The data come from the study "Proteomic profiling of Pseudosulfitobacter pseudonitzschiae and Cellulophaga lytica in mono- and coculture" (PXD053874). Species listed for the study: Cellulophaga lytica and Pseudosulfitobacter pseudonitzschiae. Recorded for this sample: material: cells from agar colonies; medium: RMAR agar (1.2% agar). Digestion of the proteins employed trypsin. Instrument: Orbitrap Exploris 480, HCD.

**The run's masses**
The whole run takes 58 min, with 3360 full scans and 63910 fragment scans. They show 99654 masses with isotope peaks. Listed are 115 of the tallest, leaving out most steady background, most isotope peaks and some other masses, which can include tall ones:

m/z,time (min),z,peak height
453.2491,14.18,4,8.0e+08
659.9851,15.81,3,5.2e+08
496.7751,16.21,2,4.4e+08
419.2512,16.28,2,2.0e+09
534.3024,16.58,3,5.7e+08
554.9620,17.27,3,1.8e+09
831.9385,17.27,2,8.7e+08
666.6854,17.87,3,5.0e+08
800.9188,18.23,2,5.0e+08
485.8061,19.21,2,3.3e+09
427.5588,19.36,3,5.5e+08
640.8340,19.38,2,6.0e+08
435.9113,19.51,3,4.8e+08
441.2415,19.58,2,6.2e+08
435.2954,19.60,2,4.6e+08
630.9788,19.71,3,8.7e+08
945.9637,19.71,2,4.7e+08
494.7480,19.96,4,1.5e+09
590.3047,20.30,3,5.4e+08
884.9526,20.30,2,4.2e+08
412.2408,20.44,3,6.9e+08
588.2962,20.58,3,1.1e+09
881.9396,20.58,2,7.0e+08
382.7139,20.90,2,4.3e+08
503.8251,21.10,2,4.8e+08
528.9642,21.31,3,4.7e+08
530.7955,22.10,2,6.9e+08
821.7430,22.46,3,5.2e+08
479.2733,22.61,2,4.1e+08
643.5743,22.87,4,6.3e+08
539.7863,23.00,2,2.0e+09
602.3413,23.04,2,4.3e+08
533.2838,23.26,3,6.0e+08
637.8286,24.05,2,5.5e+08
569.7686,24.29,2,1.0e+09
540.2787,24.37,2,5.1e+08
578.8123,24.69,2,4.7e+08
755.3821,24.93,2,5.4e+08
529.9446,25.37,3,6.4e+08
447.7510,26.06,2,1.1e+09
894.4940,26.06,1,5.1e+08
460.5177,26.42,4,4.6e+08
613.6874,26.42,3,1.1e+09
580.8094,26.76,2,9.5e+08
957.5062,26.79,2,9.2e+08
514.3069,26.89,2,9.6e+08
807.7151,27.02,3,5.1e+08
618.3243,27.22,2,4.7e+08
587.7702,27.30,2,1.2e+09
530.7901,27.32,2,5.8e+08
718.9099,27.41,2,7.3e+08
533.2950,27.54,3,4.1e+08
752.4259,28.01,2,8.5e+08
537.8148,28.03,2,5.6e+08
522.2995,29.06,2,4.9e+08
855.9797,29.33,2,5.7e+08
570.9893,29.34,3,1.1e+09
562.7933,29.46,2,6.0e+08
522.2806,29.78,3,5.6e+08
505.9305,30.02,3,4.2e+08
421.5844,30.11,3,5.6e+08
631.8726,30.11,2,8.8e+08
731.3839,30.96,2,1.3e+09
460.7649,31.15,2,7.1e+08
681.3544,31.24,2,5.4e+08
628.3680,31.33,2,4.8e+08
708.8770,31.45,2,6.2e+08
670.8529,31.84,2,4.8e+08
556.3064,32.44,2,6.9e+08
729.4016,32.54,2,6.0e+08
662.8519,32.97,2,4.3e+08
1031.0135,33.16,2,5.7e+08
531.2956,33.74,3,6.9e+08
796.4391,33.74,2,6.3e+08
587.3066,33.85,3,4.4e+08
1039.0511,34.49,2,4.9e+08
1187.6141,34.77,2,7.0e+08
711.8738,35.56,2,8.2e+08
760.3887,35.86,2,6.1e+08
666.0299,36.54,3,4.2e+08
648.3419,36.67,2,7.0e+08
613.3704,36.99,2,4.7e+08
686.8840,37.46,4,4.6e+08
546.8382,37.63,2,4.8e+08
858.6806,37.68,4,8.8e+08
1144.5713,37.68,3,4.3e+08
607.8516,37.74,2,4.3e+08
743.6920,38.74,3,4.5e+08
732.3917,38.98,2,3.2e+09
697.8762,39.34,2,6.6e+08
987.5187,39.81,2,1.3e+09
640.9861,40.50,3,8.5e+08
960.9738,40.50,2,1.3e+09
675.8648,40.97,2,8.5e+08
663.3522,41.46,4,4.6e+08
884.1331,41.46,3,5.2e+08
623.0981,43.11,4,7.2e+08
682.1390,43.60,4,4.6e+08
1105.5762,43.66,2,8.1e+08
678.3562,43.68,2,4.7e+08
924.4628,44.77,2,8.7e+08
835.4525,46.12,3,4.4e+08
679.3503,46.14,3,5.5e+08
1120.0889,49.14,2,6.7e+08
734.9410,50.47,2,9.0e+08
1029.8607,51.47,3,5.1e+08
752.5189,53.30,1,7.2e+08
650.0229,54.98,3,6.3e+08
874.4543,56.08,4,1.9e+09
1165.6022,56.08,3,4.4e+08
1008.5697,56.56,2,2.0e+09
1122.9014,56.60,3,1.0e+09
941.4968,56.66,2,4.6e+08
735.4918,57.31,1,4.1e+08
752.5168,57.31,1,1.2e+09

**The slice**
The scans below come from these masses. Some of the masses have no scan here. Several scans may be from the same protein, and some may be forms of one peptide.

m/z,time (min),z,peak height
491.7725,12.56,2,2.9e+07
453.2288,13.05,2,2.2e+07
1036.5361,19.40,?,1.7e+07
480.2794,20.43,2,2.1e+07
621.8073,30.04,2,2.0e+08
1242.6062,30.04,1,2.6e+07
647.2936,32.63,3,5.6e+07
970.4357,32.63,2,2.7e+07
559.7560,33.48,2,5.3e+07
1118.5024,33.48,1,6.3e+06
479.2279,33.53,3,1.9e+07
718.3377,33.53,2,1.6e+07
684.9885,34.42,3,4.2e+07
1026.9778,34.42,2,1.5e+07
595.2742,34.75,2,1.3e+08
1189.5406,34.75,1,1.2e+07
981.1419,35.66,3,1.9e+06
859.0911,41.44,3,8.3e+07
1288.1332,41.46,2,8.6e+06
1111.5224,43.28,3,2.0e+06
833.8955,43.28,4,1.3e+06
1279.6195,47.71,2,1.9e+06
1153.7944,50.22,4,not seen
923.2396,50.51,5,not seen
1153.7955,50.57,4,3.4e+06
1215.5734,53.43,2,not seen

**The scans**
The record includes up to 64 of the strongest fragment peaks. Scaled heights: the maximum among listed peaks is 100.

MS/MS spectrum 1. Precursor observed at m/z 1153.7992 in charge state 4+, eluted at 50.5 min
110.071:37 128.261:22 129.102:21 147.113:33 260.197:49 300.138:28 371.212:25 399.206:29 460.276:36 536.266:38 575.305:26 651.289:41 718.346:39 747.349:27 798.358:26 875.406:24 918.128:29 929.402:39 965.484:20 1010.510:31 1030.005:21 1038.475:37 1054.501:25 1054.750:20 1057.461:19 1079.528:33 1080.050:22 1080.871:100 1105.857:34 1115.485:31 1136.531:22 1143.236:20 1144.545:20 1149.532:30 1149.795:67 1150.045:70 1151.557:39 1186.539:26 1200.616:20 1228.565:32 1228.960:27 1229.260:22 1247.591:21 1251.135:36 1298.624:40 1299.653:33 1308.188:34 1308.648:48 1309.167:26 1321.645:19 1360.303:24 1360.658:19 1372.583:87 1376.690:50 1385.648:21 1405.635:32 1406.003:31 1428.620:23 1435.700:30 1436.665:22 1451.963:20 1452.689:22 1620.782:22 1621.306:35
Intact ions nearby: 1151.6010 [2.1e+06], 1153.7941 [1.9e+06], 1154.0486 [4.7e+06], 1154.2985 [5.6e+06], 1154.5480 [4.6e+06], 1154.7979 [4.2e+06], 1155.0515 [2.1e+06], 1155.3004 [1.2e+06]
Explained peaks:
H immonium 110.071
y1-H2O 129.102
y1 147.113
y2 260.197
b3 300.138
a4 371.212
b4 399.206
y4 460.276
b5 536.266
y5 575.305
b6 651.289
y12++ 718.346
y7 747.349
b7 798.358
y8 875.406
y24+++ 918.128
b8 929.402
y17++ 965.484
y18++ 1030.005
y9 1038.475
y19++ 1079.528
y28+++ 1080.871
b9 1115.485
precursor-NH3++++ 1149.532
y10 1151.557
b10 1186.539
y11 1298.624
y23-NH3++ 1299.653
b12 1372.583
y24++ 1376.690
y12 1435.700
y28++ 1620.782
Suggested sequence: APMVHDFMWAADPDYIHDTLQVENGPLLHFLYQGDDAEIK, secure, 99%
From: Peptidase M1 membrane alanine aminopeptidase (Celly_1304, F0RH91)

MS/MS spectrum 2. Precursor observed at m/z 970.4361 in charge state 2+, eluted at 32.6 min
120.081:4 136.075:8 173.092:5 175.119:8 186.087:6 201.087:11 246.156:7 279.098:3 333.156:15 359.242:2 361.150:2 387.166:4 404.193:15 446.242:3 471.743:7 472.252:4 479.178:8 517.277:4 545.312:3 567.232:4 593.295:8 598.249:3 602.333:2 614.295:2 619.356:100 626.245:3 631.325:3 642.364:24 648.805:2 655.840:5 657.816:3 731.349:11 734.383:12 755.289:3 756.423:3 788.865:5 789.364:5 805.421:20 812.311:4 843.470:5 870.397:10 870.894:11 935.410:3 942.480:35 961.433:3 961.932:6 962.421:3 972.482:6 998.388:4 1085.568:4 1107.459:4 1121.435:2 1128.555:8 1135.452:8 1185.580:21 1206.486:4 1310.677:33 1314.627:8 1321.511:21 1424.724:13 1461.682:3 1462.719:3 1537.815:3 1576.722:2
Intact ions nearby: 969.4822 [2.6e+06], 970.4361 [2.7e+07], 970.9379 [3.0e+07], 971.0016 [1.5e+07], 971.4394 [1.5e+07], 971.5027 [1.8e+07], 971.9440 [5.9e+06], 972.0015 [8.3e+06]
Explained peaks:
F immonium 120.081
Y immonium 136.075
a2 173.092
y1 175.119
b2 201.087
y2 246.156
int. YD 279.098
y3 359.242
y8++ 471.743
b4 479.178
y10++ 593.295
a5 598.249
y5-NH3 602.333
y5 619.356
b5 626.245
y11-H2O++ 648.805
y11++ 657.816
y12++ 731.349
y6 734.383
b6 755.289
y13++ 788.865
y13++ isotope 789.364
y7 805.421
b7 812.311
y14++ 870.397
y14++ isotope 870.894
y8 942.480
precursor-H2O++ 961.433
precursor-H2O++ isotope 961.932
b8 998.388
a9 1107.459
y9 1128.555
b9 1135.452
y10 1185.580
b10 1206.486
y11 1314.627
b11 1321.511
y12 1461.682
y13 1576.722
Suggested sequence: AEYDFEGWHADPYIAR, secure, 99%
From: Peptidase M1 membrane alanine aminopeptidase (Celly_1304, F0RH91)

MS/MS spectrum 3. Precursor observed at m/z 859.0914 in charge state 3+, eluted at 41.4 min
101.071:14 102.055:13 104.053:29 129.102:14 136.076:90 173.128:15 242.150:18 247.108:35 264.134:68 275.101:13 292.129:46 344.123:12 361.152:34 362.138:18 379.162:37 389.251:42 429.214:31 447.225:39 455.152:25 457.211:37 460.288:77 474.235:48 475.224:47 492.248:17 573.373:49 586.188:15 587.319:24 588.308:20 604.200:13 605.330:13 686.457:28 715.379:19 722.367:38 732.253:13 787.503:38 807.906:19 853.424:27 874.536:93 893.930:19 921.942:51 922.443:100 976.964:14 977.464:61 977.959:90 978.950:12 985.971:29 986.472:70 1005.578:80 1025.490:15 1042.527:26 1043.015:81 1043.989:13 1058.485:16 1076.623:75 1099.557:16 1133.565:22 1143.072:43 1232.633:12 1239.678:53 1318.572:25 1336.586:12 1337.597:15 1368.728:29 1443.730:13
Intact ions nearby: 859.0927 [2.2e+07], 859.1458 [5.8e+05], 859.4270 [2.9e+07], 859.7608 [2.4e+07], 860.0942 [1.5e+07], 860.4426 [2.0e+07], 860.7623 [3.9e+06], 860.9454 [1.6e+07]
Explained peaks:
a1 101.071
E immonium 102.055
M immonium 104.053
y1-H2O 129.102
Y immonium 136.076
int. IQ 242.150
a2 264.134
b2-NH3 275.101
b2 292.129
b3-H2O 361.152
b3-NH3 362.138
b3 379.162
y4 389.251
y5 460.288
b4-H2O 474.235
b4-NH3 475.224
b4 492.248
y6 573.373
b5-H2O 587.319
b5-NH3 588.308
b5 605.330
y7 686.457
b6-H2O 715.379
y8 787.503
y9 874.536
y19++ 921.942
y19++ isotope 922.443
y20-H2O++ 976.964
y20-NH3++ 977.464
y20-NH3++ isotope 977.959
y20++ 985.971
y10 1005.578
b11-H2O 1058.485
y11 1076.623
y23-H2O++ 1133.565
y12 1239.678
b13-H2O 1318.572
b13 1336.586
b13 isotope 1337.597
y13 1368.728
Suggested sequence: QYSIIQGGDGGMEYAMSTLIAGGKK, secure, 99%
From: Peptidase M1 membrane alanine aminopeptidase (Celly_1304, F0RH91)

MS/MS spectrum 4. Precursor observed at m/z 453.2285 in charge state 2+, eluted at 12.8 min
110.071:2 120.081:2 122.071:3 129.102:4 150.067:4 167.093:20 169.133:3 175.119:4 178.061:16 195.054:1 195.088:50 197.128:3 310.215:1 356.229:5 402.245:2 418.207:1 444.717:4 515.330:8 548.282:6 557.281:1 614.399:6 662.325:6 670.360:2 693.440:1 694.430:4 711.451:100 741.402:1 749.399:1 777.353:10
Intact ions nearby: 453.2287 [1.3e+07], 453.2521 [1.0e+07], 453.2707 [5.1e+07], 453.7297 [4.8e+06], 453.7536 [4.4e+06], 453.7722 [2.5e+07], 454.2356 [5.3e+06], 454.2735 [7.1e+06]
Explained peaks:
F immonium 120.081
y1 175.119
precursor-NH3++ 444.717
y4 548.282
y5 662.325
y6 777.353
Suggested sequence: KDNPFER, probable, 90%
From: Peptidase M1 membrane alanine aminopeptidase (Celly_1304, F0RH91)
Likely co-fragmented peptide: GHPVLLNR, 2+, precursor 453.27. Ions: b2 195.088, y3 402.245, y4 515.330, y5 614.399, y6 711.451

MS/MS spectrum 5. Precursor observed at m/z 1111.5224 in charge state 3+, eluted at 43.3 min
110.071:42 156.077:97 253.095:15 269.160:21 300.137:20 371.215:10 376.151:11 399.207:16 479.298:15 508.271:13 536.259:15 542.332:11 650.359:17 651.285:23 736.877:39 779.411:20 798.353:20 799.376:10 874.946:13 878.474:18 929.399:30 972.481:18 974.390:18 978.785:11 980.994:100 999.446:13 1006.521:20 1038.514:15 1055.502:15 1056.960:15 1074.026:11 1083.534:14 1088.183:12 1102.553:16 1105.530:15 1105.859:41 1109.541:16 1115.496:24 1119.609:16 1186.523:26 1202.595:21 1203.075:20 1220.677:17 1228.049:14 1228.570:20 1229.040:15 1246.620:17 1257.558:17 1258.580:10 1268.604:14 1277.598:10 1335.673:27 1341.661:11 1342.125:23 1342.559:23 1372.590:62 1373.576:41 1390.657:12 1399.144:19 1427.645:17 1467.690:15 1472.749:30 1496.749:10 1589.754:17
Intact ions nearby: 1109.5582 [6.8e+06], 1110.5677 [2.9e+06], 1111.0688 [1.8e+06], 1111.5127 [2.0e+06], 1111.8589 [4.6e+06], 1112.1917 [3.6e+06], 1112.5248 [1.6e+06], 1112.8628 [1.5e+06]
Compared with scan 1, the neutral mass is about 1279.62 Da lighter. Recurring here: scan 1's b4, b5, b6, b7, b8, b9, b10 and b12. Shifted by that mass, divided by the ion's charge: scan 1's y12 to 156.077 (y1 here), y24++ to 736.877 (y13++ here).
Explained peaks:
H immonium 110.071
y1 156.077
int. HD 253.095
y2 269.160
b3 300.137
a4 371.215
int. PDY 376.151
b4 399.207
y4 479.298
a5 508.271
b5 536.259
y6 650.359
b6 651.285
y13++ 736.877
y7 779.411
b7 798.353
y15++ 874.946
y8 878.474
b8 929.399
y17-NH3++ 972.481
y17++ 980.994
b17++ 999.446
y9 1006.521
y18++ 1038.514
b18++ 1056.960
y19++ 1074.026
precursor-H2O+++ 1105.530
precursor-NH3+++ 1105.859
y20++ 1109.541
b9 1115.496
y10 1119.609
b10 1186.523
y21++ 1202.595
y11 1220.677
b21++ 1228.049
b11 1257.558
b22++ 1277.598
y12 1335.673
y23++ 1341.661
b23++ 1342.125
b12 1372.590
y24-NH3++ 1390.657
b24++ 1399.144
b25++ 1427.645
y25++ 1467.690
y13 1472.749
Suggested sequence: APMVHDFMWAADPDYIHDTLQVENGPLLH, secure, 99%
From: Peptidase M1 membrane alanine aminopeptidase (Celly_1304, F0RH91)

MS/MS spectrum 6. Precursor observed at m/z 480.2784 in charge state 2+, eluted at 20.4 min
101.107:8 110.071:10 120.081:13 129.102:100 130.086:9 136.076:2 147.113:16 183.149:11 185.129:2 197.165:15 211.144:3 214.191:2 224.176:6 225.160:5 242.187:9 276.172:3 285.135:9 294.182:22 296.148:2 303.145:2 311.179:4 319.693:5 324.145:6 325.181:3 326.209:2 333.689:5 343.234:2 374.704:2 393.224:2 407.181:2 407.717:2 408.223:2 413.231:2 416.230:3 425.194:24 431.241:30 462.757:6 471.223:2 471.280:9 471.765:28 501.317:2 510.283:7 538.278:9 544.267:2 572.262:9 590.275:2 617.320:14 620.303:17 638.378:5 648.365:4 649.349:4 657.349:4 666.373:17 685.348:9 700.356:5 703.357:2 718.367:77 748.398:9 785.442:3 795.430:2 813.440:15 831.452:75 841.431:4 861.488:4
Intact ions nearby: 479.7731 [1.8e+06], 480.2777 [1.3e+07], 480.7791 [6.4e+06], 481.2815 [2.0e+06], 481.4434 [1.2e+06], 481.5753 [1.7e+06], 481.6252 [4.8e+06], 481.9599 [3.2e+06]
Explained peaks:
a1 101.107
H immonium 110.071
F immonium 120.081
y1-H2O 129.102
y1-NH3 130.086
y1 147.113
a2 214.191
b2-H2O 224.176
b2-NH3 225.160
b2 242.187
y2-H2O 276.172
int. HF 285.135
y2 294.182
int. WH 324.145
b3-NH3 326.209
b5++ 333.689
b3 343.234
int. TWH-H2O 407.181
y6-NH3++ 407.717
y3-H2O 413.231
y6++ 416.230
int. TWH 425.194
y3 431.241
precursor-NH3++ 471.765
int. LTWH 538.278
int. TWHF 572.262
y4 617.320
a5 638.378
b5-H2O 648.365
b5-NH3 649.349
b5 666.373
y5-H2O 700.356
y5 718.367
a6 785.442
b6-H2O 795.430
b6 813.440
y6 831.452
Suggested sequence: KLTWHFK, secure, 99%
From: Peptidase M1 membrane alanine aminopeptidase (Celly_1304, F0RH91)

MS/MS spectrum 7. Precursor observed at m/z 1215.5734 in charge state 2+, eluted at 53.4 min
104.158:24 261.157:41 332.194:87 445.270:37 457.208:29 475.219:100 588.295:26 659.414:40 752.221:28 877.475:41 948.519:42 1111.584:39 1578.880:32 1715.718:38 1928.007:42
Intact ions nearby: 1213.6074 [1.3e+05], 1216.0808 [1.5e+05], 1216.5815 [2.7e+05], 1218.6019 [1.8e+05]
Explained peaks:
y3 261.157
y4 332.194
y5 445.270
b4-H2O 457.208
b4 475.219
b5 588.295
y7 659.414
y9 877.475
y10 948.519
y11 1111.584
Suggested sequence: [Gln->pyro-Glu]-QYSIIQGGDGGMEYAMSTLIAGGK, probable, 90%
From: Peptidase M1 membrane alanine aminopeptidase (Celly_1304, F0RH91)

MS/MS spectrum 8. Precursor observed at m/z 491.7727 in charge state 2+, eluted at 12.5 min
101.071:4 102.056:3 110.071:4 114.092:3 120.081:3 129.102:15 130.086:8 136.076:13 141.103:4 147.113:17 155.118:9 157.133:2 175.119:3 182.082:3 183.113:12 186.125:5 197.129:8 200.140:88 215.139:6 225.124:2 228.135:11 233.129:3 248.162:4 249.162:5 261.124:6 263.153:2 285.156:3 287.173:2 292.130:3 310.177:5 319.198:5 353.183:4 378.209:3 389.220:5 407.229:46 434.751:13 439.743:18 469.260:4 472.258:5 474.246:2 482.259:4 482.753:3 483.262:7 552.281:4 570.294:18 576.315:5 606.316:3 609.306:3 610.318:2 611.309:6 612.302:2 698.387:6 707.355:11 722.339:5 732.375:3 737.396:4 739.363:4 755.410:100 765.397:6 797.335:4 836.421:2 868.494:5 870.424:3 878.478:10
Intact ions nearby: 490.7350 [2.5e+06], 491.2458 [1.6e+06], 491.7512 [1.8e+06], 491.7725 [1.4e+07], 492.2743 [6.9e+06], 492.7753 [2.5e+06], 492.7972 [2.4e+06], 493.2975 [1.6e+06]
Explained peaks:
y1-H2O 129.102
y1-NH3 130.086
Y immonium 136.076
y1 147.113
int. GK 186.125
a2 200.140
b2 228.135
int. YP-CO 233.129
int. YP 261.124
b3 285.156
y2 310.177
y6++ 378.209
y3-H2O 389.220
y3 407.229
y7++ 434.751
precursor-NH3++ 483.262
y4-H2O 552.281
y4 570.294
b5 576.315
y5 698.387
y6 755.410
y7 868.494
Suggested sequence: NIGKYPYK, secure, 99%
From: Peptidase M1 membrane alanine aminopeptidase (Celly_1304, F0RH91)

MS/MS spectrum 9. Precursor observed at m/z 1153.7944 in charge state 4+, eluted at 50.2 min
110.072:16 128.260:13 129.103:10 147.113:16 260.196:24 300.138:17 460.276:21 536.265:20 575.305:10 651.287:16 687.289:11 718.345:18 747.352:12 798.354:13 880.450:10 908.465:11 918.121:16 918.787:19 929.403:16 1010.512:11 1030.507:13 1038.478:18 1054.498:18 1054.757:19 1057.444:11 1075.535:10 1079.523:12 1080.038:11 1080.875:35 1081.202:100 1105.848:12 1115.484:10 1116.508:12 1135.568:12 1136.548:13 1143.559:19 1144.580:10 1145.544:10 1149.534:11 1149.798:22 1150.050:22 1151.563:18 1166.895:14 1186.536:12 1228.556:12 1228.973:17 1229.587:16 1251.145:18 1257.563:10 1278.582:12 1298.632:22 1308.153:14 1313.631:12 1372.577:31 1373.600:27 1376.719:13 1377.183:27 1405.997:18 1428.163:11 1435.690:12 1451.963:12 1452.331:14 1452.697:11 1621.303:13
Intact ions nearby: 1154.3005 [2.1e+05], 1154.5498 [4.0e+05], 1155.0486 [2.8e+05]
The same precursor as scan 1 and at about the same time. Recurring here: scan 1's y9, y10, y11, y12, y12++, y19++, y24+++ and y28+++.
Explained peaks:
H immonium 110.072
y1-H2O 129.103
y1 147.113
y2 260.196
b3 300.138
y4 460.276
b5 536.265
y5 575.305
b6 651.287
y12++ 718.345
y7 747.352
b7 798.354
y16++ 908.465
y24+++ 918.121
b8 929.403
y9 1038.478
y19++ 1079.523
y28+++ 1080.875
y28+++ isotope 1081.202
b9 1115.484
y20++ 1143.559
precursor-NH3++++ 1149.534
y10 1151.563
b10 1186.536
b11 1257.563
y11 1298.632
y23++ 1308.153
b12 1372.577
y12 1435.690
Suggested sequence: APMVHDFMWAADPDYIHDTLQVENGPLLHFLYQGDDAEIK, secure, 99%
From: Peptidase M1 membrane alanine aminopeptidase (Celly_1304, F0RH91)

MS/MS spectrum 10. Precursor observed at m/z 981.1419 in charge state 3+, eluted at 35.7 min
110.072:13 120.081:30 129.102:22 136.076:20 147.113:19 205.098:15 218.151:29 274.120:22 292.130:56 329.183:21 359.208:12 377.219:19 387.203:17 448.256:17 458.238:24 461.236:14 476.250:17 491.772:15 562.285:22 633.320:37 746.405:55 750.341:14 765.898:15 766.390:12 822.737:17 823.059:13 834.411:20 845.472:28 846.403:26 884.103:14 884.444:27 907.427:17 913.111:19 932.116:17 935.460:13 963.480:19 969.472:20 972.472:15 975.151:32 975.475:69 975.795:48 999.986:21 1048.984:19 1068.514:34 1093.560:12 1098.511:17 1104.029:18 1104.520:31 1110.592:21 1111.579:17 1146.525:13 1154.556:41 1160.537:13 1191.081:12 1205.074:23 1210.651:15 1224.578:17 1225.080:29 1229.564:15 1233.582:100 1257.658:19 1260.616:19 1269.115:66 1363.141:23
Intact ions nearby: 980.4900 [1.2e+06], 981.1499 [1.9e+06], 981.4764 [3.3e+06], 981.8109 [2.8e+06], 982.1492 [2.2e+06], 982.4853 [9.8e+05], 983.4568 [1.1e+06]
Explained peaks:
H immonium 110.072
F immonium 120.081
y1-H2O 129.102
y1 147.113
b2 205.098
y2 218.151
b3-H2O 274.120
b3 292.130
y3-H2O 329.183
b4-H2O 387.203
a5 448.256
b5-H2O 458.238
y4 461.236
b5 476.250
y9++ 491.772
y5 562.285
y6 633.320
y7 746.405
y13++ 765.898
y14++ 834.411
y8 845.472
y24+++ 884.103
y24+++ isotope 884.444
y25+++ 913.111
y26+++ 932.116
y16++ 935.460
precursor-H2O+++ 975.151
precursor-NH3+++ 975.475
y17++ 999.986
b19++ 1048.984
y18++ 1068.514
y10-NH3 1093.560
b20++ 1098.511
y19++ 1104.029
y10 1110.592
b21-NH3++ 1146.525
y20++ 1154.556
y21++ 1205.074
y22-H2O++ 1224.578
y22-NH3++ 1225.080
y22++ 1233.582
y11 1257.658
y23++ 1269.115
Suggested sequence: FGSLAGTTAHEMAHSWFQHVLATNEAK, secure, 99%
From: Peptidase M1 membrane alanine aminopeptidase (Celly_1304, F0RH91)

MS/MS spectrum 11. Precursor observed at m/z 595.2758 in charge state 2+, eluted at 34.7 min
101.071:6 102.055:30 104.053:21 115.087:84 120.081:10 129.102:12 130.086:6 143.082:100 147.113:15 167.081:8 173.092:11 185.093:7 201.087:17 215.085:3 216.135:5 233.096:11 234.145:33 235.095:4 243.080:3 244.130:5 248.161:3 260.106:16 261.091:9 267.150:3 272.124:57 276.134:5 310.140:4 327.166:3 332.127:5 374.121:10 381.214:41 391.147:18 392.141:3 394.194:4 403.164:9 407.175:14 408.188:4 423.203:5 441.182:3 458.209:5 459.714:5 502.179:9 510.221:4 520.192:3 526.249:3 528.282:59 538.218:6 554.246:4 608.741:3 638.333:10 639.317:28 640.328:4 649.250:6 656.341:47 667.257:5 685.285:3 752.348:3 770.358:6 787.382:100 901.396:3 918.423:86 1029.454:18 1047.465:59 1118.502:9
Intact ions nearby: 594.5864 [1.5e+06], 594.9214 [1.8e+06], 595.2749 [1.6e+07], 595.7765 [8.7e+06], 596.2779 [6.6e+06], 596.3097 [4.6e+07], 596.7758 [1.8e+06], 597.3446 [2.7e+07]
Explained peaks:
Q immonium 101.071
E immonium 102.055
M immonium 104.053
a2 115.087
F immonium 120.081
y1-H2O 129.102
y1-NH3 130.086
b2 143.082
y1 147.113
int. AE-CO 173.092
int. AE 201.087
y2-H2O 216.135
int. EM-CO 233.096
y2 234.145
int. EM-H2O 243.080
a3 244.130
int. MQ 260.106
int. EM 261.091
b3 272.124
int. QF 276.134
int. AEM 332.127
y3 381.214
int. MMQ 391.147
y6++ 394.194
b4 403.164
int. MQF 407.175
int. QFF 423.203
y7++ 459.714
int. EMMQ 520.192
y4 528.282
int. MMQF 538.218
int. MQFF 554.246
y5-H2O 638.333
y5-NH3 639.317
y5 656.341
y6-NH3 770.358
y6 787.382
y7-NH3 901.396
y7 918.423
y8-H2O 1029.454
y8 1047.465
y9 1118.502
Suggested sequence: AAEMMQFFSK, secure, 99%
From: Peptidase M1 membrane alanine aminopeptidase (Celly_1304, F0RH91)

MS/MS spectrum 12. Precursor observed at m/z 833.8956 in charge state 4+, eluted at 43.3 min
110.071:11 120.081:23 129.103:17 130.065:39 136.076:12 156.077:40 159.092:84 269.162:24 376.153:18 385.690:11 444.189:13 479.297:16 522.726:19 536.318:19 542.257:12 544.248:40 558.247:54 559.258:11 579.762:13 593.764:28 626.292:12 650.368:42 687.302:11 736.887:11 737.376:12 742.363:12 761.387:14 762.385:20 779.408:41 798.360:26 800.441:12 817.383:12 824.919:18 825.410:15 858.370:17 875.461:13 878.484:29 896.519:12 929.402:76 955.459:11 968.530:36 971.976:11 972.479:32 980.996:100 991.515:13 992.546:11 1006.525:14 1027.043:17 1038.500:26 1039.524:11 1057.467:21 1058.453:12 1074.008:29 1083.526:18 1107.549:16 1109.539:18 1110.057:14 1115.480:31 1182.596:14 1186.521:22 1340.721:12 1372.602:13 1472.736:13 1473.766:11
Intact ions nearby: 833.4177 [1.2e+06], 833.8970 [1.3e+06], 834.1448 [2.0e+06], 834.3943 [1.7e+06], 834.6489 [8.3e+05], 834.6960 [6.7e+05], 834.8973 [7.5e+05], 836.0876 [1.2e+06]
The same neutral mass as scan 5, at another charge and at about the same time. Shared peaks include that scan's y8, y9, y13, y13++, y17++, y18++, y19++ and y20++.
Explained peaks:
H immonium 110.071
F immonium 120.081
Y immonium 136.076
y1 156.077
W immonium 159.092
y2 269.162
int. PDY 376.153
int. WAAD 444.189
y4 479.297
y5 536.318
b9++ 558.247
b10++ 593.764
int. PDYIH 626.292
y6 650.368
y13++ 736.887
y7-H2O 761.387
y7-NH3 762.385
y7 779.408
b7 798.360
y8 878.484
b8 929.402
y17-H2O++ 971.976
y17-NH3++ 972.479
y17++ 980.996
y9 1006.525
y18++ 1038.500
y19++ 1074.008
y20++ 1109.539
b9 1115.480
b10 1186.521
b12 1372.602
y13 1472.736
Suggested sequence: APMVHDFMWAADPDYIHDTLQVENGPLLH, secure, 99%
From: Peptidase M1 membrane alanine aminopeptidase (Celly_1304, F0RH91)

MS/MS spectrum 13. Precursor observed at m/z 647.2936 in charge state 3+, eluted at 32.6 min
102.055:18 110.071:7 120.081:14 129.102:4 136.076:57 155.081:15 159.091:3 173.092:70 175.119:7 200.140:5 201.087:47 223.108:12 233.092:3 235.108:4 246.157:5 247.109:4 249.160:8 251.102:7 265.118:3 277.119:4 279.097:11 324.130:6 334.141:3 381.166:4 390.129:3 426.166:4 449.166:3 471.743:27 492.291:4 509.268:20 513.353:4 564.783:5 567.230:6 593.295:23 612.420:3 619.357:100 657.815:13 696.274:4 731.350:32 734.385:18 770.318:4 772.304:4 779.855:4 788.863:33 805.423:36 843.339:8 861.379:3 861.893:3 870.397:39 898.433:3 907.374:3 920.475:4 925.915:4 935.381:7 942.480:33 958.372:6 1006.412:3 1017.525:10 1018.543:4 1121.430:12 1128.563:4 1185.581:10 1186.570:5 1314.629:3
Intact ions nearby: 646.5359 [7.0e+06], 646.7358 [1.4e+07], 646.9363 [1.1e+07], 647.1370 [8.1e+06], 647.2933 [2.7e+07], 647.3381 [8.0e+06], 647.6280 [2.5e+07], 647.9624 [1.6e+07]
Same neutral mass as scan 2, in a different charge state and at about the same time. Recurring here: scan 2's y9, y10, y10++, y11, y11++, y12++, y13++ and y14++.
Explained peaks:
E immonium 102.055
H immonium 110.071
F immonium 120.081
Y immonium 136.076
W immonium 159.091
a2 173.092
y1 175.119
b2 201.087
y2 246.157
int. YD-CO 251.102
int. FE 277.119
int. YD 279.097
int. HAD 324.130
int. FEG 334.141
int. GWH 381.166
int. YDF 426.166
int. DFEG 449.166
y8++ 471.743
y9++ 564.783
y10++ 593.295
y5 619.357
y11++ 657.815
y12++ 731.350
y6 734.385
y13-H2O++ 779.855
y13++ 788.863
y7 805.423
y14++ 870.397
y15-H2O++ 925.915
y8 942.480
y9 1128.563
y10 1185.581
y11 1314.629
Suggested sequence: AEYDFEGWHADPYIAR, secure, 99%
From: Peptidase M1 membrane alanine aminopeptidase (Celly_1304, F0RH91)

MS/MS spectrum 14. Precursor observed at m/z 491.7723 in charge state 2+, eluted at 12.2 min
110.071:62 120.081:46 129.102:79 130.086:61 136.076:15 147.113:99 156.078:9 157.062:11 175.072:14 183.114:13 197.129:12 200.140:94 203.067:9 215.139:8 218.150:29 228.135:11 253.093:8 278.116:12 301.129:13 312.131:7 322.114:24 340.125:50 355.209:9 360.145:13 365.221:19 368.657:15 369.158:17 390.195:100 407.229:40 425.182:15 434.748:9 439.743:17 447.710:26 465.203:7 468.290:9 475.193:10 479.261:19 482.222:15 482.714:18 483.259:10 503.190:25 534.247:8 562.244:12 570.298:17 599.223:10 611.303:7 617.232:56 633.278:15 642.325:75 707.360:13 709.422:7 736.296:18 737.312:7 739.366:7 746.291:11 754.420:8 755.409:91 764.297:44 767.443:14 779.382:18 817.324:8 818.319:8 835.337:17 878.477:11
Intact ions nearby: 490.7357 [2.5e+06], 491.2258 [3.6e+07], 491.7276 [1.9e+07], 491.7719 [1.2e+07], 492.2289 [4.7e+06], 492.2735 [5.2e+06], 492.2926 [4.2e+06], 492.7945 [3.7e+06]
Same precursor as scan 8 and at about the same time. Recurring here: that scan's b2, y1, y3, y4, y6 and y7++.
Explained peaks:
y1-H2O 129.102
y1-NH3 130.086
Y immonium 136.076
y1 147.113
a2 200.140
b2 228.135
y3 407.229
y7++ 434.748
precursor-NH3++ 483.259
y4 570.298
y6 755.409
Suggested sequence: NIGKYPYK, probable, 95%
From: Peptidase M1 membrane alanine aminopeptidase (Celly_1304, F0RH91)
Likely co-fragmented peptide: SDHYNFAK, 2+, precursor 491.22. Ions: b2 203.067, y2 218.150, b3 340.125, y3 365.221, y4 479.261, b4 503.190, b5 617.232, y5 642.325, b6 764.297, y6 779.382, b7 835.337

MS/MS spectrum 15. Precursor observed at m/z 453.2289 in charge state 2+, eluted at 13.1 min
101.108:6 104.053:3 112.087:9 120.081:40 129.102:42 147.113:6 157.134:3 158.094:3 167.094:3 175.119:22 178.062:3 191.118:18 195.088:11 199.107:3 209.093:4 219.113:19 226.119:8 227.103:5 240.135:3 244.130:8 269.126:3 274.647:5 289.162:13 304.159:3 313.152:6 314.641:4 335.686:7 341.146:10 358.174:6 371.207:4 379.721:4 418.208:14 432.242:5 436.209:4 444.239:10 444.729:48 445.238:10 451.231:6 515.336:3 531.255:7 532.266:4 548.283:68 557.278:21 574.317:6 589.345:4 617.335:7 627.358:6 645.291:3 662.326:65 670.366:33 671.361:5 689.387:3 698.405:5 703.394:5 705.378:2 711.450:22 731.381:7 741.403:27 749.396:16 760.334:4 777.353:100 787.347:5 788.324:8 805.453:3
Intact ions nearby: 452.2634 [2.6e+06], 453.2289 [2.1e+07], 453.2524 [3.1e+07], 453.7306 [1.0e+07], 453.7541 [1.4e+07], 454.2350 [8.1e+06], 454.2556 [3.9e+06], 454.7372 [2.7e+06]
Same precursor as scan 4 and at about the same time. Shared peaks include that scan's y1, y4, y5 and y6.
Explained peaks:
a1 101.108
R-NH3 immonium 112.087
F immonium 120.081
y1-NH3 158.094
y1 175.119
b4-H2O++ 219.113
b2-H2O 226.119
b2-NH3 227.103
b2 244.130
y4++ 274.647
y2 304.159
b3-NH3 341.146
b3 358.174
y3 451.231
y4-NH3 531.255
y4 548.283
y5 662.326
y6-NH3 760.334
y6 777.353
Suggested sequence: KDNPFER, secure, 99%
From: Peptidase M1 membrane alanine aminopeptidase (Celly_1304, F0RH91)

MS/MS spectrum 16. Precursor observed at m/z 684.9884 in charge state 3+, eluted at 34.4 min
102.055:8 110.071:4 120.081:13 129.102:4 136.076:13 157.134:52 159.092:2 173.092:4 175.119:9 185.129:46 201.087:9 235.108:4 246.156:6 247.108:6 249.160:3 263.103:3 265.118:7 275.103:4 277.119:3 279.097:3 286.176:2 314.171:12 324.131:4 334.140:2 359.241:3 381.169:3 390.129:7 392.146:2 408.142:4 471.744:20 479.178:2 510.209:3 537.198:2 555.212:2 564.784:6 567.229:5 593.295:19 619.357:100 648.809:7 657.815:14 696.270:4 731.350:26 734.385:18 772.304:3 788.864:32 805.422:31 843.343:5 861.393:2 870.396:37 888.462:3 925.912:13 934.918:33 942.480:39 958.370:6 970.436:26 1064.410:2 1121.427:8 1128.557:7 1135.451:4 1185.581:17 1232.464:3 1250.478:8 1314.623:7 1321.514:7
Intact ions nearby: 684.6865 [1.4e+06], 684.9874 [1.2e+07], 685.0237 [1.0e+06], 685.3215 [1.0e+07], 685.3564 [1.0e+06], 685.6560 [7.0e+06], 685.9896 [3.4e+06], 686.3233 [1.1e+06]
Compared with scan 13, the neutral mass is about 113.08 Da heavier. Shared peaks include that scan's y9++, y10, y10++, y11, y11++, y12++, y13++ and y14++. Moved by the same mass: that scan's b2 to 314.171 (b3 here).
Explained peaks:
E immonium 102.055
H immonium 110.071
F immonium 120.081
Y immonium 136.076
a2 157.134
W immonium 159.092
int. AE-CO 173.092
y1 175.119
b2 185.129
int. AE 201.087
int. DF-CO 235.108
y2 246.156
int. DF 263.103
int. FE 277.119
int. YD 279.097
a3 286.176
b3 314.171
int. HAD 324.131
int. FEG 334.140
y3 359.241
int. GWH 381.169
int. EYD-H2O 390.129
int. DFE 392.146
int. EYD 408.142
y8++ 471.744
int. AEYD 479.178
int. EGWH 510.209
int. EYDF 555.212
y9++ 564.784
y10++ 593.295
y5 619.357
y11-H2O++ 648.809
y11++ 657.815
y12++ 731.350
y6 734.385
y13++ 788.864
y7 805.422
y14-H2O++ 861.393
y14++ 870.396
y15-H2O++ 925.912
y15++ 934.918
y8 942.480
y16++ 970.436
y9 1128.557
y10 1185.581
y11 1314.623
Suggested sequence: LAEYDFEGWHADPYIAR, secure, 99%
From: Peptidase M1 membrane alanine aminopeptidase (Celly_1304, F0RH91)

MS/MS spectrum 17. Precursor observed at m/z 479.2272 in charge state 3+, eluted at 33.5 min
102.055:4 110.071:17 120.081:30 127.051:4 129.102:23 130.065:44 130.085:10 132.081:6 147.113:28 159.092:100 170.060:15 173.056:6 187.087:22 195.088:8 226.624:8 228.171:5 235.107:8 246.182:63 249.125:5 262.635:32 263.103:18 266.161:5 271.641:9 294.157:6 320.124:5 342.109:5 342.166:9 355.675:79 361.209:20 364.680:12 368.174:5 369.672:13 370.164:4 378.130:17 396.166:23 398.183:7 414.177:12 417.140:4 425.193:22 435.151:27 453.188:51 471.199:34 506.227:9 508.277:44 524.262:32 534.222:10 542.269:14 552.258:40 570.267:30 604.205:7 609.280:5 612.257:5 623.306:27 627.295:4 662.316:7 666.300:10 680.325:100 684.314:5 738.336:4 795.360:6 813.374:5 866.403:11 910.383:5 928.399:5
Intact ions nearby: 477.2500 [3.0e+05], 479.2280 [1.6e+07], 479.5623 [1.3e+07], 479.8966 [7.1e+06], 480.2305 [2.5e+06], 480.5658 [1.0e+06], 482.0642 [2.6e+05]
Explained peaks:
a1 102.055
H immonium 110.071
F immonium 120.081
y1-H2O 129.102
y1-NH3 130.085
y1 147.113
W immonium 159.092
int. GD 173.056
int. HG 195.088
y2-H2O 228.171
int. DF-CO 235.107
y2 246.182
a2 249.125
int. DF 263.103
int. HGV 294.157
int. GDF 320.124
y3 361.209
b6-H2O++ 369.672
int. DFD 378.130
b3-H2O 396.166
b7-H2O++ 398.183
b3 414.177
y7-NH3++ 425.193
int. GDFD 435.151
b4-H2O 453.188
b4 471.199
y4 508.277
a5 542.269
b5-H2O 552.258
b5 570.267
y5 623.306
y6-H2O 662.316
y6 680.325
b6-H2O 738.336
b7-H2O 795.360
b7 813.374
y7 866.403
b8-H2O 910.383
b8 928.399
Suggested sequence: EFHGVWGDFDVK, secure, 99%
From: Peptidase M1 membrane alanine aminopeptidase (Celly_1304, F0RH91)

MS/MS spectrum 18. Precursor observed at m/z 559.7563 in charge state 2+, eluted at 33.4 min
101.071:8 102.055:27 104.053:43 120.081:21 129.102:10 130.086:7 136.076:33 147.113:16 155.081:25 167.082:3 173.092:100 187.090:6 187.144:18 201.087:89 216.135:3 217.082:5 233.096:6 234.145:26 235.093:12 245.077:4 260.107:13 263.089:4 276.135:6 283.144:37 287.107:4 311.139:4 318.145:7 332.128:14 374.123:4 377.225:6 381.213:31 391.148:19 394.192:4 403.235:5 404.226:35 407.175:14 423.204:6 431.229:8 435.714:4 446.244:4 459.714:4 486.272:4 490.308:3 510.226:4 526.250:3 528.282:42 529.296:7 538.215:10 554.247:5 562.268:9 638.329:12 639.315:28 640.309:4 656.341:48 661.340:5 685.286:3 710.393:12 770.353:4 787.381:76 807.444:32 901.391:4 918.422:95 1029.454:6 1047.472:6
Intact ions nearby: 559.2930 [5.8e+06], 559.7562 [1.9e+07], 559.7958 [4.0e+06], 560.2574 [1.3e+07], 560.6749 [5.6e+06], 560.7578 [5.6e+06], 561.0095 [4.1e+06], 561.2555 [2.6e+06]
Against scan 11, this peptide measures about 71.04 Da lighter. The peaks in common include scan 11's y3, y4, y5, y6, y6++, y7, y7++ and y8. Shifted by that mass: scan 11's b3 to 201.087 (b2 here), b4 to 332.128 (b3 here).
Explained peaks:
Q immonium 101.071
E immonium 102.055
M immonium 104.053
F immonium 120.081
y1-H2O 129.102
y1-NH3 130.086
y1 147.113
a2 173.092
b2 201.087
y2-H2O 216.135
y2 234.145
int. MM-CO 235.093
int. MQ 260.107
int. MM 263.089
int. QF 276.135
b3 332.128
y3 381.213
int. MMQ 391.148
y6++ 394.192
int. MQF 407.175
int. QFF 423.204
y7++ 459.714
y4 528.282
int. MMQF 538.215
int. MQFF 554.247
y5-H2O 638.329
y5-NH3 639.315
y5 656.341
y6-NH3 770.353
y6 787.381
y7-NH3 901.391
y7 918.422
y8-H2O 1029.454
y8 1047.472
Suggested sequence: AEMMQFFSK, secure, 99%
From: Peptidase M1 membrane alanine aminopeptidase (Celly_1304, F0RH91)

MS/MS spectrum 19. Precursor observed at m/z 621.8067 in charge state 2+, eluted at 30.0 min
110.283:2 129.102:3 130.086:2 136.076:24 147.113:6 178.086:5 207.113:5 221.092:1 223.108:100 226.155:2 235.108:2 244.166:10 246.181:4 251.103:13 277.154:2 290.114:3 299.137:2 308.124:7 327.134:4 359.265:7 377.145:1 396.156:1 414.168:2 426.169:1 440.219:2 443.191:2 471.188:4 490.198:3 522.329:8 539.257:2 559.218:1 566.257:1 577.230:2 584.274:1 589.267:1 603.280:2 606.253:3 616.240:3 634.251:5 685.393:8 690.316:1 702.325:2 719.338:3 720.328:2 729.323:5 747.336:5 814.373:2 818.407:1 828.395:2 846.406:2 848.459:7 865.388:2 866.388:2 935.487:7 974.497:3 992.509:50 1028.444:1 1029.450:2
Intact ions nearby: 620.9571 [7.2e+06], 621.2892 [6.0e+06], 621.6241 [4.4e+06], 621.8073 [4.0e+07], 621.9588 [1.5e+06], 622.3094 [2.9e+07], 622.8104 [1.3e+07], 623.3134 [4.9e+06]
Explained peaks:
y1-H2O 129.102
y1-NH3 130.086
Y immonium 136.076
y1 147.113
int. YG 221.092
a2 223.108
y2 246.181
b2 251.103
int. YL 277.154
b3-H2O 290.114
int. YY-CO 299.137
b3 308.124
int. YY 327.134
y3 359.265
b4-H2O 377.145
int. SYY-H2O 396.156
int. SYY 414.168
int. YYL 440.219
int. YGSY 471.188
int. YYY 490.198
y4 522.329
int. SYYY 577.230
int. YYYL 603.280
y5 685.393
y6 848.459
y7 935.487
y8-H2O 974.497
y8 992.509
Suggested sequence: SYGSYYYLVK, secure, 99%
From: Peptidase M1 membrane alanine aminopeptidase (Celly_1304, F0RH91)

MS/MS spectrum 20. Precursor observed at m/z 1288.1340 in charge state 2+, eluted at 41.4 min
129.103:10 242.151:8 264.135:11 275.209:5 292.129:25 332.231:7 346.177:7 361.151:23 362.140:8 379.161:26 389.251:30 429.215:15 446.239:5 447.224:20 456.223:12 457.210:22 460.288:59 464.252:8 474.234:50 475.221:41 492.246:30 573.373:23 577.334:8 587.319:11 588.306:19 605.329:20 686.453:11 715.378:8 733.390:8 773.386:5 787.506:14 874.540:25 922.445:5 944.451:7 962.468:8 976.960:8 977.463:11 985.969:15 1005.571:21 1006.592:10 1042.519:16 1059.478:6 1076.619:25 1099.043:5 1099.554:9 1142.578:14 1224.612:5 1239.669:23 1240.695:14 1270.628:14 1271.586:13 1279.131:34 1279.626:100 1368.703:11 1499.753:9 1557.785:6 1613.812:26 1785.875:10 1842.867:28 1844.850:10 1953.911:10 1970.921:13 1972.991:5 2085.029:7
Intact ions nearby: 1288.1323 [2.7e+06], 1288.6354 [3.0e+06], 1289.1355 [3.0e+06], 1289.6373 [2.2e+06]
Same neutral mass as scan 3, in a different charge state and at about the same time. Recurring here: scan 3's y7, y8, y9, y10, y11, y12, y13 and y20++.
Explained peaks:
y1-H2O 129.103
int. IQ 242.151
a2 264.135
y2 275.209
b2 292.129
y3 332.231
b3-H2O 361.151
b3-NH3 362.140
b3 379.161
y4 389.251
y5 460.288
a4 464.252
b4-H2O 474.234
b4-NH3 475.221
b4 492.246
y6 573.373
a5 577.334
b5-H2O 587.319
b5-NH3 588.306
b5 605.329
y7 686.453
b6-H2O 715.378
b6 733.390
b7-NH3 773.386
y8 787.506
y9 874.540
b9-H2O 944.451
b9 962.468
y20-H2O++ 976.960
y20-NH3++ 977.463
y20++ 985.969
y10 1005.571
y21++ 1042.519
b11-NH3 1059.478
y11 1076.619
y22++ 1099.043
y22++ isotope 1099.554
y23++ 1142.578
y12 1239.669
precursor-H2O++ 1279.131
precursor-NH3++ 1279.626
y13 1368.703
y14 1499.753
y16 1613.812
y18 1785.875
y19 1842.867
y20-NH3 1953.911
y20 1970.921
Suggested sequence: QYSIIQGGDGGMEYAMSTLIAGGKK, secure, 99%
From: Peptidase M1 membrane alanine aminopeptidase (Celly_1304, F0RH91)

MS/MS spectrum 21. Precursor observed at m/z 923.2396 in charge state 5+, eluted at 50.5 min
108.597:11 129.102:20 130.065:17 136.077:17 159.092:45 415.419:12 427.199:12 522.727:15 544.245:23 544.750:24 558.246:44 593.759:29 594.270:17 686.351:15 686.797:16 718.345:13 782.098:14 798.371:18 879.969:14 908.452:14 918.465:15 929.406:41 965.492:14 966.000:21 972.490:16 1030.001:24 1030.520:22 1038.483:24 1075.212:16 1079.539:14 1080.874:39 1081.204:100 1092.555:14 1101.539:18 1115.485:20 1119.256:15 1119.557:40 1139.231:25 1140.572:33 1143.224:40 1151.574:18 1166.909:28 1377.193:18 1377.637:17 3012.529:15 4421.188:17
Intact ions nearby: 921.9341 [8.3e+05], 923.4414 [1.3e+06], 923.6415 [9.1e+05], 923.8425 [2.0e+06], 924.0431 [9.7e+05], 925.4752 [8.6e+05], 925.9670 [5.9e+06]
The same neutral mass as scan 1, at another charge and at about the same time. Shared peaks include scan 1's b9, y9, y10, y12++, y17++, y18++, y19++ and y28+++.
Explained peaks:
y1-H2O 129.102
Y immonium 136.077
W immonium 159.092
b9++ 558.246
b10++ 593.759
b12++ 686.797
y12++ 718.345
b7 798.371
y15++ 879.969
y16++ 908.452
b8 929.406
y17++ 965.492
y17++ isotope 966.000
y18++ 1030.001
y9 1038.483
y19++ 1079.539
y28+++ 1080.874
y28+++ isotope 1081.204
b9 1115.485
y10 1151.574
Suggested sequence: APMVHDFMWAADPDYIHDTLQVENGPLLHFLYQGDDAEIK, probable, 90%
From: Peptidase M1 membrane alanine aminopeptidase (Celly_1304, F0RH91)

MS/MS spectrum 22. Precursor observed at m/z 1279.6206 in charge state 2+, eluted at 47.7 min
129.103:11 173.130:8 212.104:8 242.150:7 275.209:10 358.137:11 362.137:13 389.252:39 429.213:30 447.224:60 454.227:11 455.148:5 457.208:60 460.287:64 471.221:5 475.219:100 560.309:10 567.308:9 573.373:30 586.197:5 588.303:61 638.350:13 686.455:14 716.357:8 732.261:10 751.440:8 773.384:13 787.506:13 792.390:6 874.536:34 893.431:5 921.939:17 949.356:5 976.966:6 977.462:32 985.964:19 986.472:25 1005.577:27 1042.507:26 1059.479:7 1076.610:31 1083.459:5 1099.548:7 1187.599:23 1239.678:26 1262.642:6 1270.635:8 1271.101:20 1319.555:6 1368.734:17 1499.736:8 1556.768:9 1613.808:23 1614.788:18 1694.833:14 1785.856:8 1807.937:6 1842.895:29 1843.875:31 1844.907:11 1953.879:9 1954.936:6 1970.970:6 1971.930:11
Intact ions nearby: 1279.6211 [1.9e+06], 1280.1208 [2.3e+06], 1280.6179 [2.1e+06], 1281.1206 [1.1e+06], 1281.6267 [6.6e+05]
Relative to scan 3, the neutral mass is about 17.03 Da lighter. Shared peaks include that scan's y8, y9, y10, y11, y12, y13, y19++ and y20++. Moved by the same mass: that scan's b3 to 362.137, b4 to 475.219, b5 to 588.303, b13 to 1319.555.
Explained peaks:
y1-H2O 129.103
int. IQ 242.150
y2 275.209
int. QGGD 358.137
b3 362.137
y4 389.252
a4 447.224
b4-H2O 457.208
y5 460.287
b4 475.219
a5 560.309
y6 573.373
b5 588.303
y7 686.455
b6 716.357
b7 773.384
y8 787.506
y9 874.536
y18++ 893.431
y19++ 921.939
y20-H2O++ 976.966
y20-NH3++ 977.462
y20++ 985.964
y20++ isotope 986.472
y10 1005.577
y21++ 1042.507
b11 1059.479
y11 1076.610
y12 1239.678
precursor-NH3++ 1271.101
b13 1319.555
y13 1368.734
y14 1499.736
y15 1556.768
y16 1613.808
y18 1785.856
y19 1842.895
y20-NH3 1953.879
Suggested sequence: [Gln->pyro-Glu]-QYSIIQGGDGGMEYAMSTLIAGGKK, secure, 99%
From: Peptidase M1 membrane alanine aminopeptidase (Celly_1304, F0RH91)

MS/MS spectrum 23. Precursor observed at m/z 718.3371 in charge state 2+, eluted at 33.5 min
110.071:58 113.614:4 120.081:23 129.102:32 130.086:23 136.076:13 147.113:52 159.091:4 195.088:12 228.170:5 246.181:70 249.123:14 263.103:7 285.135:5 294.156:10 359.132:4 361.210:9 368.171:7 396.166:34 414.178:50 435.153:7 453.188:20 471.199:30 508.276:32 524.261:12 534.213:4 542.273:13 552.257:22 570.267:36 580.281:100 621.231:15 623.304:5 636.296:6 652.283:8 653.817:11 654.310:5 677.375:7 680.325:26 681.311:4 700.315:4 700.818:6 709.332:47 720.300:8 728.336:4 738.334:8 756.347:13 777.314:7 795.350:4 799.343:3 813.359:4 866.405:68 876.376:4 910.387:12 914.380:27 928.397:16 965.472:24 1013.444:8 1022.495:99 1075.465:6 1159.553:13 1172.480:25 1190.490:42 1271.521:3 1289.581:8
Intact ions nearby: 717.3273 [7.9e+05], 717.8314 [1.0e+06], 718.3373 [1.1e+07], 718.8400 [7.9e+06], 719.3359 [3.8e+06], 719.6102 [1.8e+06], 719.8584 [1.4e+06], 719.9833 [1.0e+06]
Same neutral mass as scan 17, at another charge and at about the same time. Recurring here: scan 17's b8, y1, y2, y3, y4, y5, y6 and y7.
Explained peaks:
H immonium 110.071
F immonium 120.081
y1-H2O 129.102
y1-NH3 130.086
y1 147.113
W immonium 159.091
int. HG 195.088
y2-H2O 228.170
y2 246.181
a2 249.123
int. DF 263.103
int. FH 285.135
int. HGV 294.156
int. WGD 359.132
y3 361.210
b3-H2O 396.166
b3 414.178
int. GDFD 435.153
b4-H2O 453.188
b4 471.199
y4 508.276
a5 542.273
b5-H2O 552.257
b5 570.267
y10++ 580.281
y5 623.304
y11++ 653.817
y6 680.325
precursor-H2O++ 709.332
b6-H2O 738.334
b6 756.347
b7-H2O 795.350
y7 866.405
b8-H2O 910.387
b8 928.397
y8 965.472
y9 1022.495
b9 1075.465
y10 1159.553
b10-H2O 1172.480
b10 1190.490
Suggested sequence: EFHGVWGDFDVK, secure, 99%
From: Peptidase M1 membrane alanine aminopeptidase (Celly_1304, F0RH91)

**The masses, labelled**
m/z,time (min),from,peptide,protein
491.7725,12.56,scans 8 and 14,NIGKYPYK,Peptidase M1 membrane alanine aminopeptidase (F0RH91)
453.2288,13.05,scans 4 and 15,KDNPFER,Peptidase M1 membrane alanine aminopeptidase (F0RH91)
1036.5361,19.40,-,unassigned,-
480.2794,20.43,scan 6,KLTWHFK,Peptidase M1 membrane alanine aminopeptidase (F0RH91)
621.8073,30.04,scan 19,SYGSYYYLVK,Peptidase M1 membrane alanine aminopeptidase (F0RH91)
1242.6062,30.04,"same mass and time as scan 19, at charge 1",SYGSYYYLVK,Peptidase M1 membrane alanine aminopeptidase (F0RH91)
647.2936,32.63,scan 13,AEYDFEGWHADPYIAR,Peptidase M1 membrane alanine aminopeptidase (F0RH91)
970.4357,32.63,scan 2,AEYDFEGWHADPYIAR,Peptidase M1 membrane alanine aminopeptidase (F0RH91)
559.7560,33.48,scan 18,AEMMQFFSK,Peptidase M1 membrane alanine aminopeptidase (F0RH91)
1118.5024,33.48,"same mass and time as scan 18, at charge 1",AEMMQFFSK,Peptidase M1 membrane alanine aminopeptidase (F0RH91)
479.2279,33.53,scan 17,EFHGVWGDFDVK,Peptidase M1 membrane alanine aminopeptidase (F0RH91)
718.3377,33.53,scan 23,EFHGVWGDFDVK,Peptidase M1 membrane alanine aminopeptidase (F0RH91)
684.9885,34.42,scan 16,LAEYDFEGWHADPYIAR,Peptidase M1 membrane alanine aminopeptidase (F0RH91)
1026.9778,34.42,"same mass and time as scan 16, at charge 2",LAEYDFEGWHADPYIAR,Peptidase M1 membrane alanine aminopeptidase (F0RH91)
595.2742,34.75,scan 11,AAEMMQFFSK,Peptidase M1 membrane alanine aminopeptidase (F0RH91)
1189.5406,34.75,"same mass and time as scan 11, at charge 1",AAEMMQFFSK,Peptidase M1 membrane alanine aminopeptidase (F0RH91)
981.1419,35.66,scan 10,FGSLAGTTAHEMAHSWFQHVLATNEAK,Peptidase M1 membrane alanine aminopeptidase (F0RH91)
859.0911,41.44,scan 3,QYSIIQGGDGGMEYAMSTLIAGGKK,Peptidase M1 membrane alanine aminopeptidase (F0RH91)
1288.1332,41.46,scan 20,QYSIIQGGDGGMEYAMSTLIAGGKK,Peptidase M1 membrane alanine aminopeptidase (F0RH91)
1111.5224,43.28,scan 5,APMVHDFMWAADPDYIHDTLQVENGPLLH,Peptidase M1 membrane alanine aminopeptidase (F0RH91)
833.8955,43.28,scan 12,APMVHDFMWAADPDYIHDTLQVENGPLLH,Peptidase M1 membrane alanine aminopeptidase (F0RH91)
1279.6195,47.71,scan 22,[Gln->pyro-Glu]-QYSIIQGGDGGMEYAMSTLIAGGKK,Peptidase M1 membrane alanine aminopeptidase (F0RH91)
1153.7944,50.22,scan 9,APMVHDFMWAADPDYIHDTLQVENGPLLHFLYQGDDAEIK,Peptidase M1 membrane alanine aminopeptidase (F0RH91)
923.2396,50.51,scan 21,APMVHDFMWAADPDYIHDTLQVENGPLLHFLYQGDDAEIK,Peptidase M1 membrane alanine aminopeptidase (F0RH91)
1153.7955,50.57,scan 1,APMVHDFMWAADPDYIHDTLQVENGPLLHFLYQGDDAEIK,Peptidase M1 membrane alanine aminopeptidase (F0RH91)
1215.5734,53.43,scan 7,[Gln->pyro-Glu]-QYSIIQGGDGGMEYAMSTLIAGGK,Peptidase M1 membrane alanine aminopeptidase (F0RH91)

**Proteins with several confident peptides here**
- Scans 1, 2, 3, 4, 5, 6, 7, 8, 9, 10, 11, 12, 13, 14, 15, 16, 17, 18, 19, 20, 21, 22 and 23: 14 peptides of Peptidase M1 membrane alanine aminopeptidase (Celly_1304, F0RH91). These scans cover residues 185-213, 252-298, 308-377 and 402-418 of its 619 residues.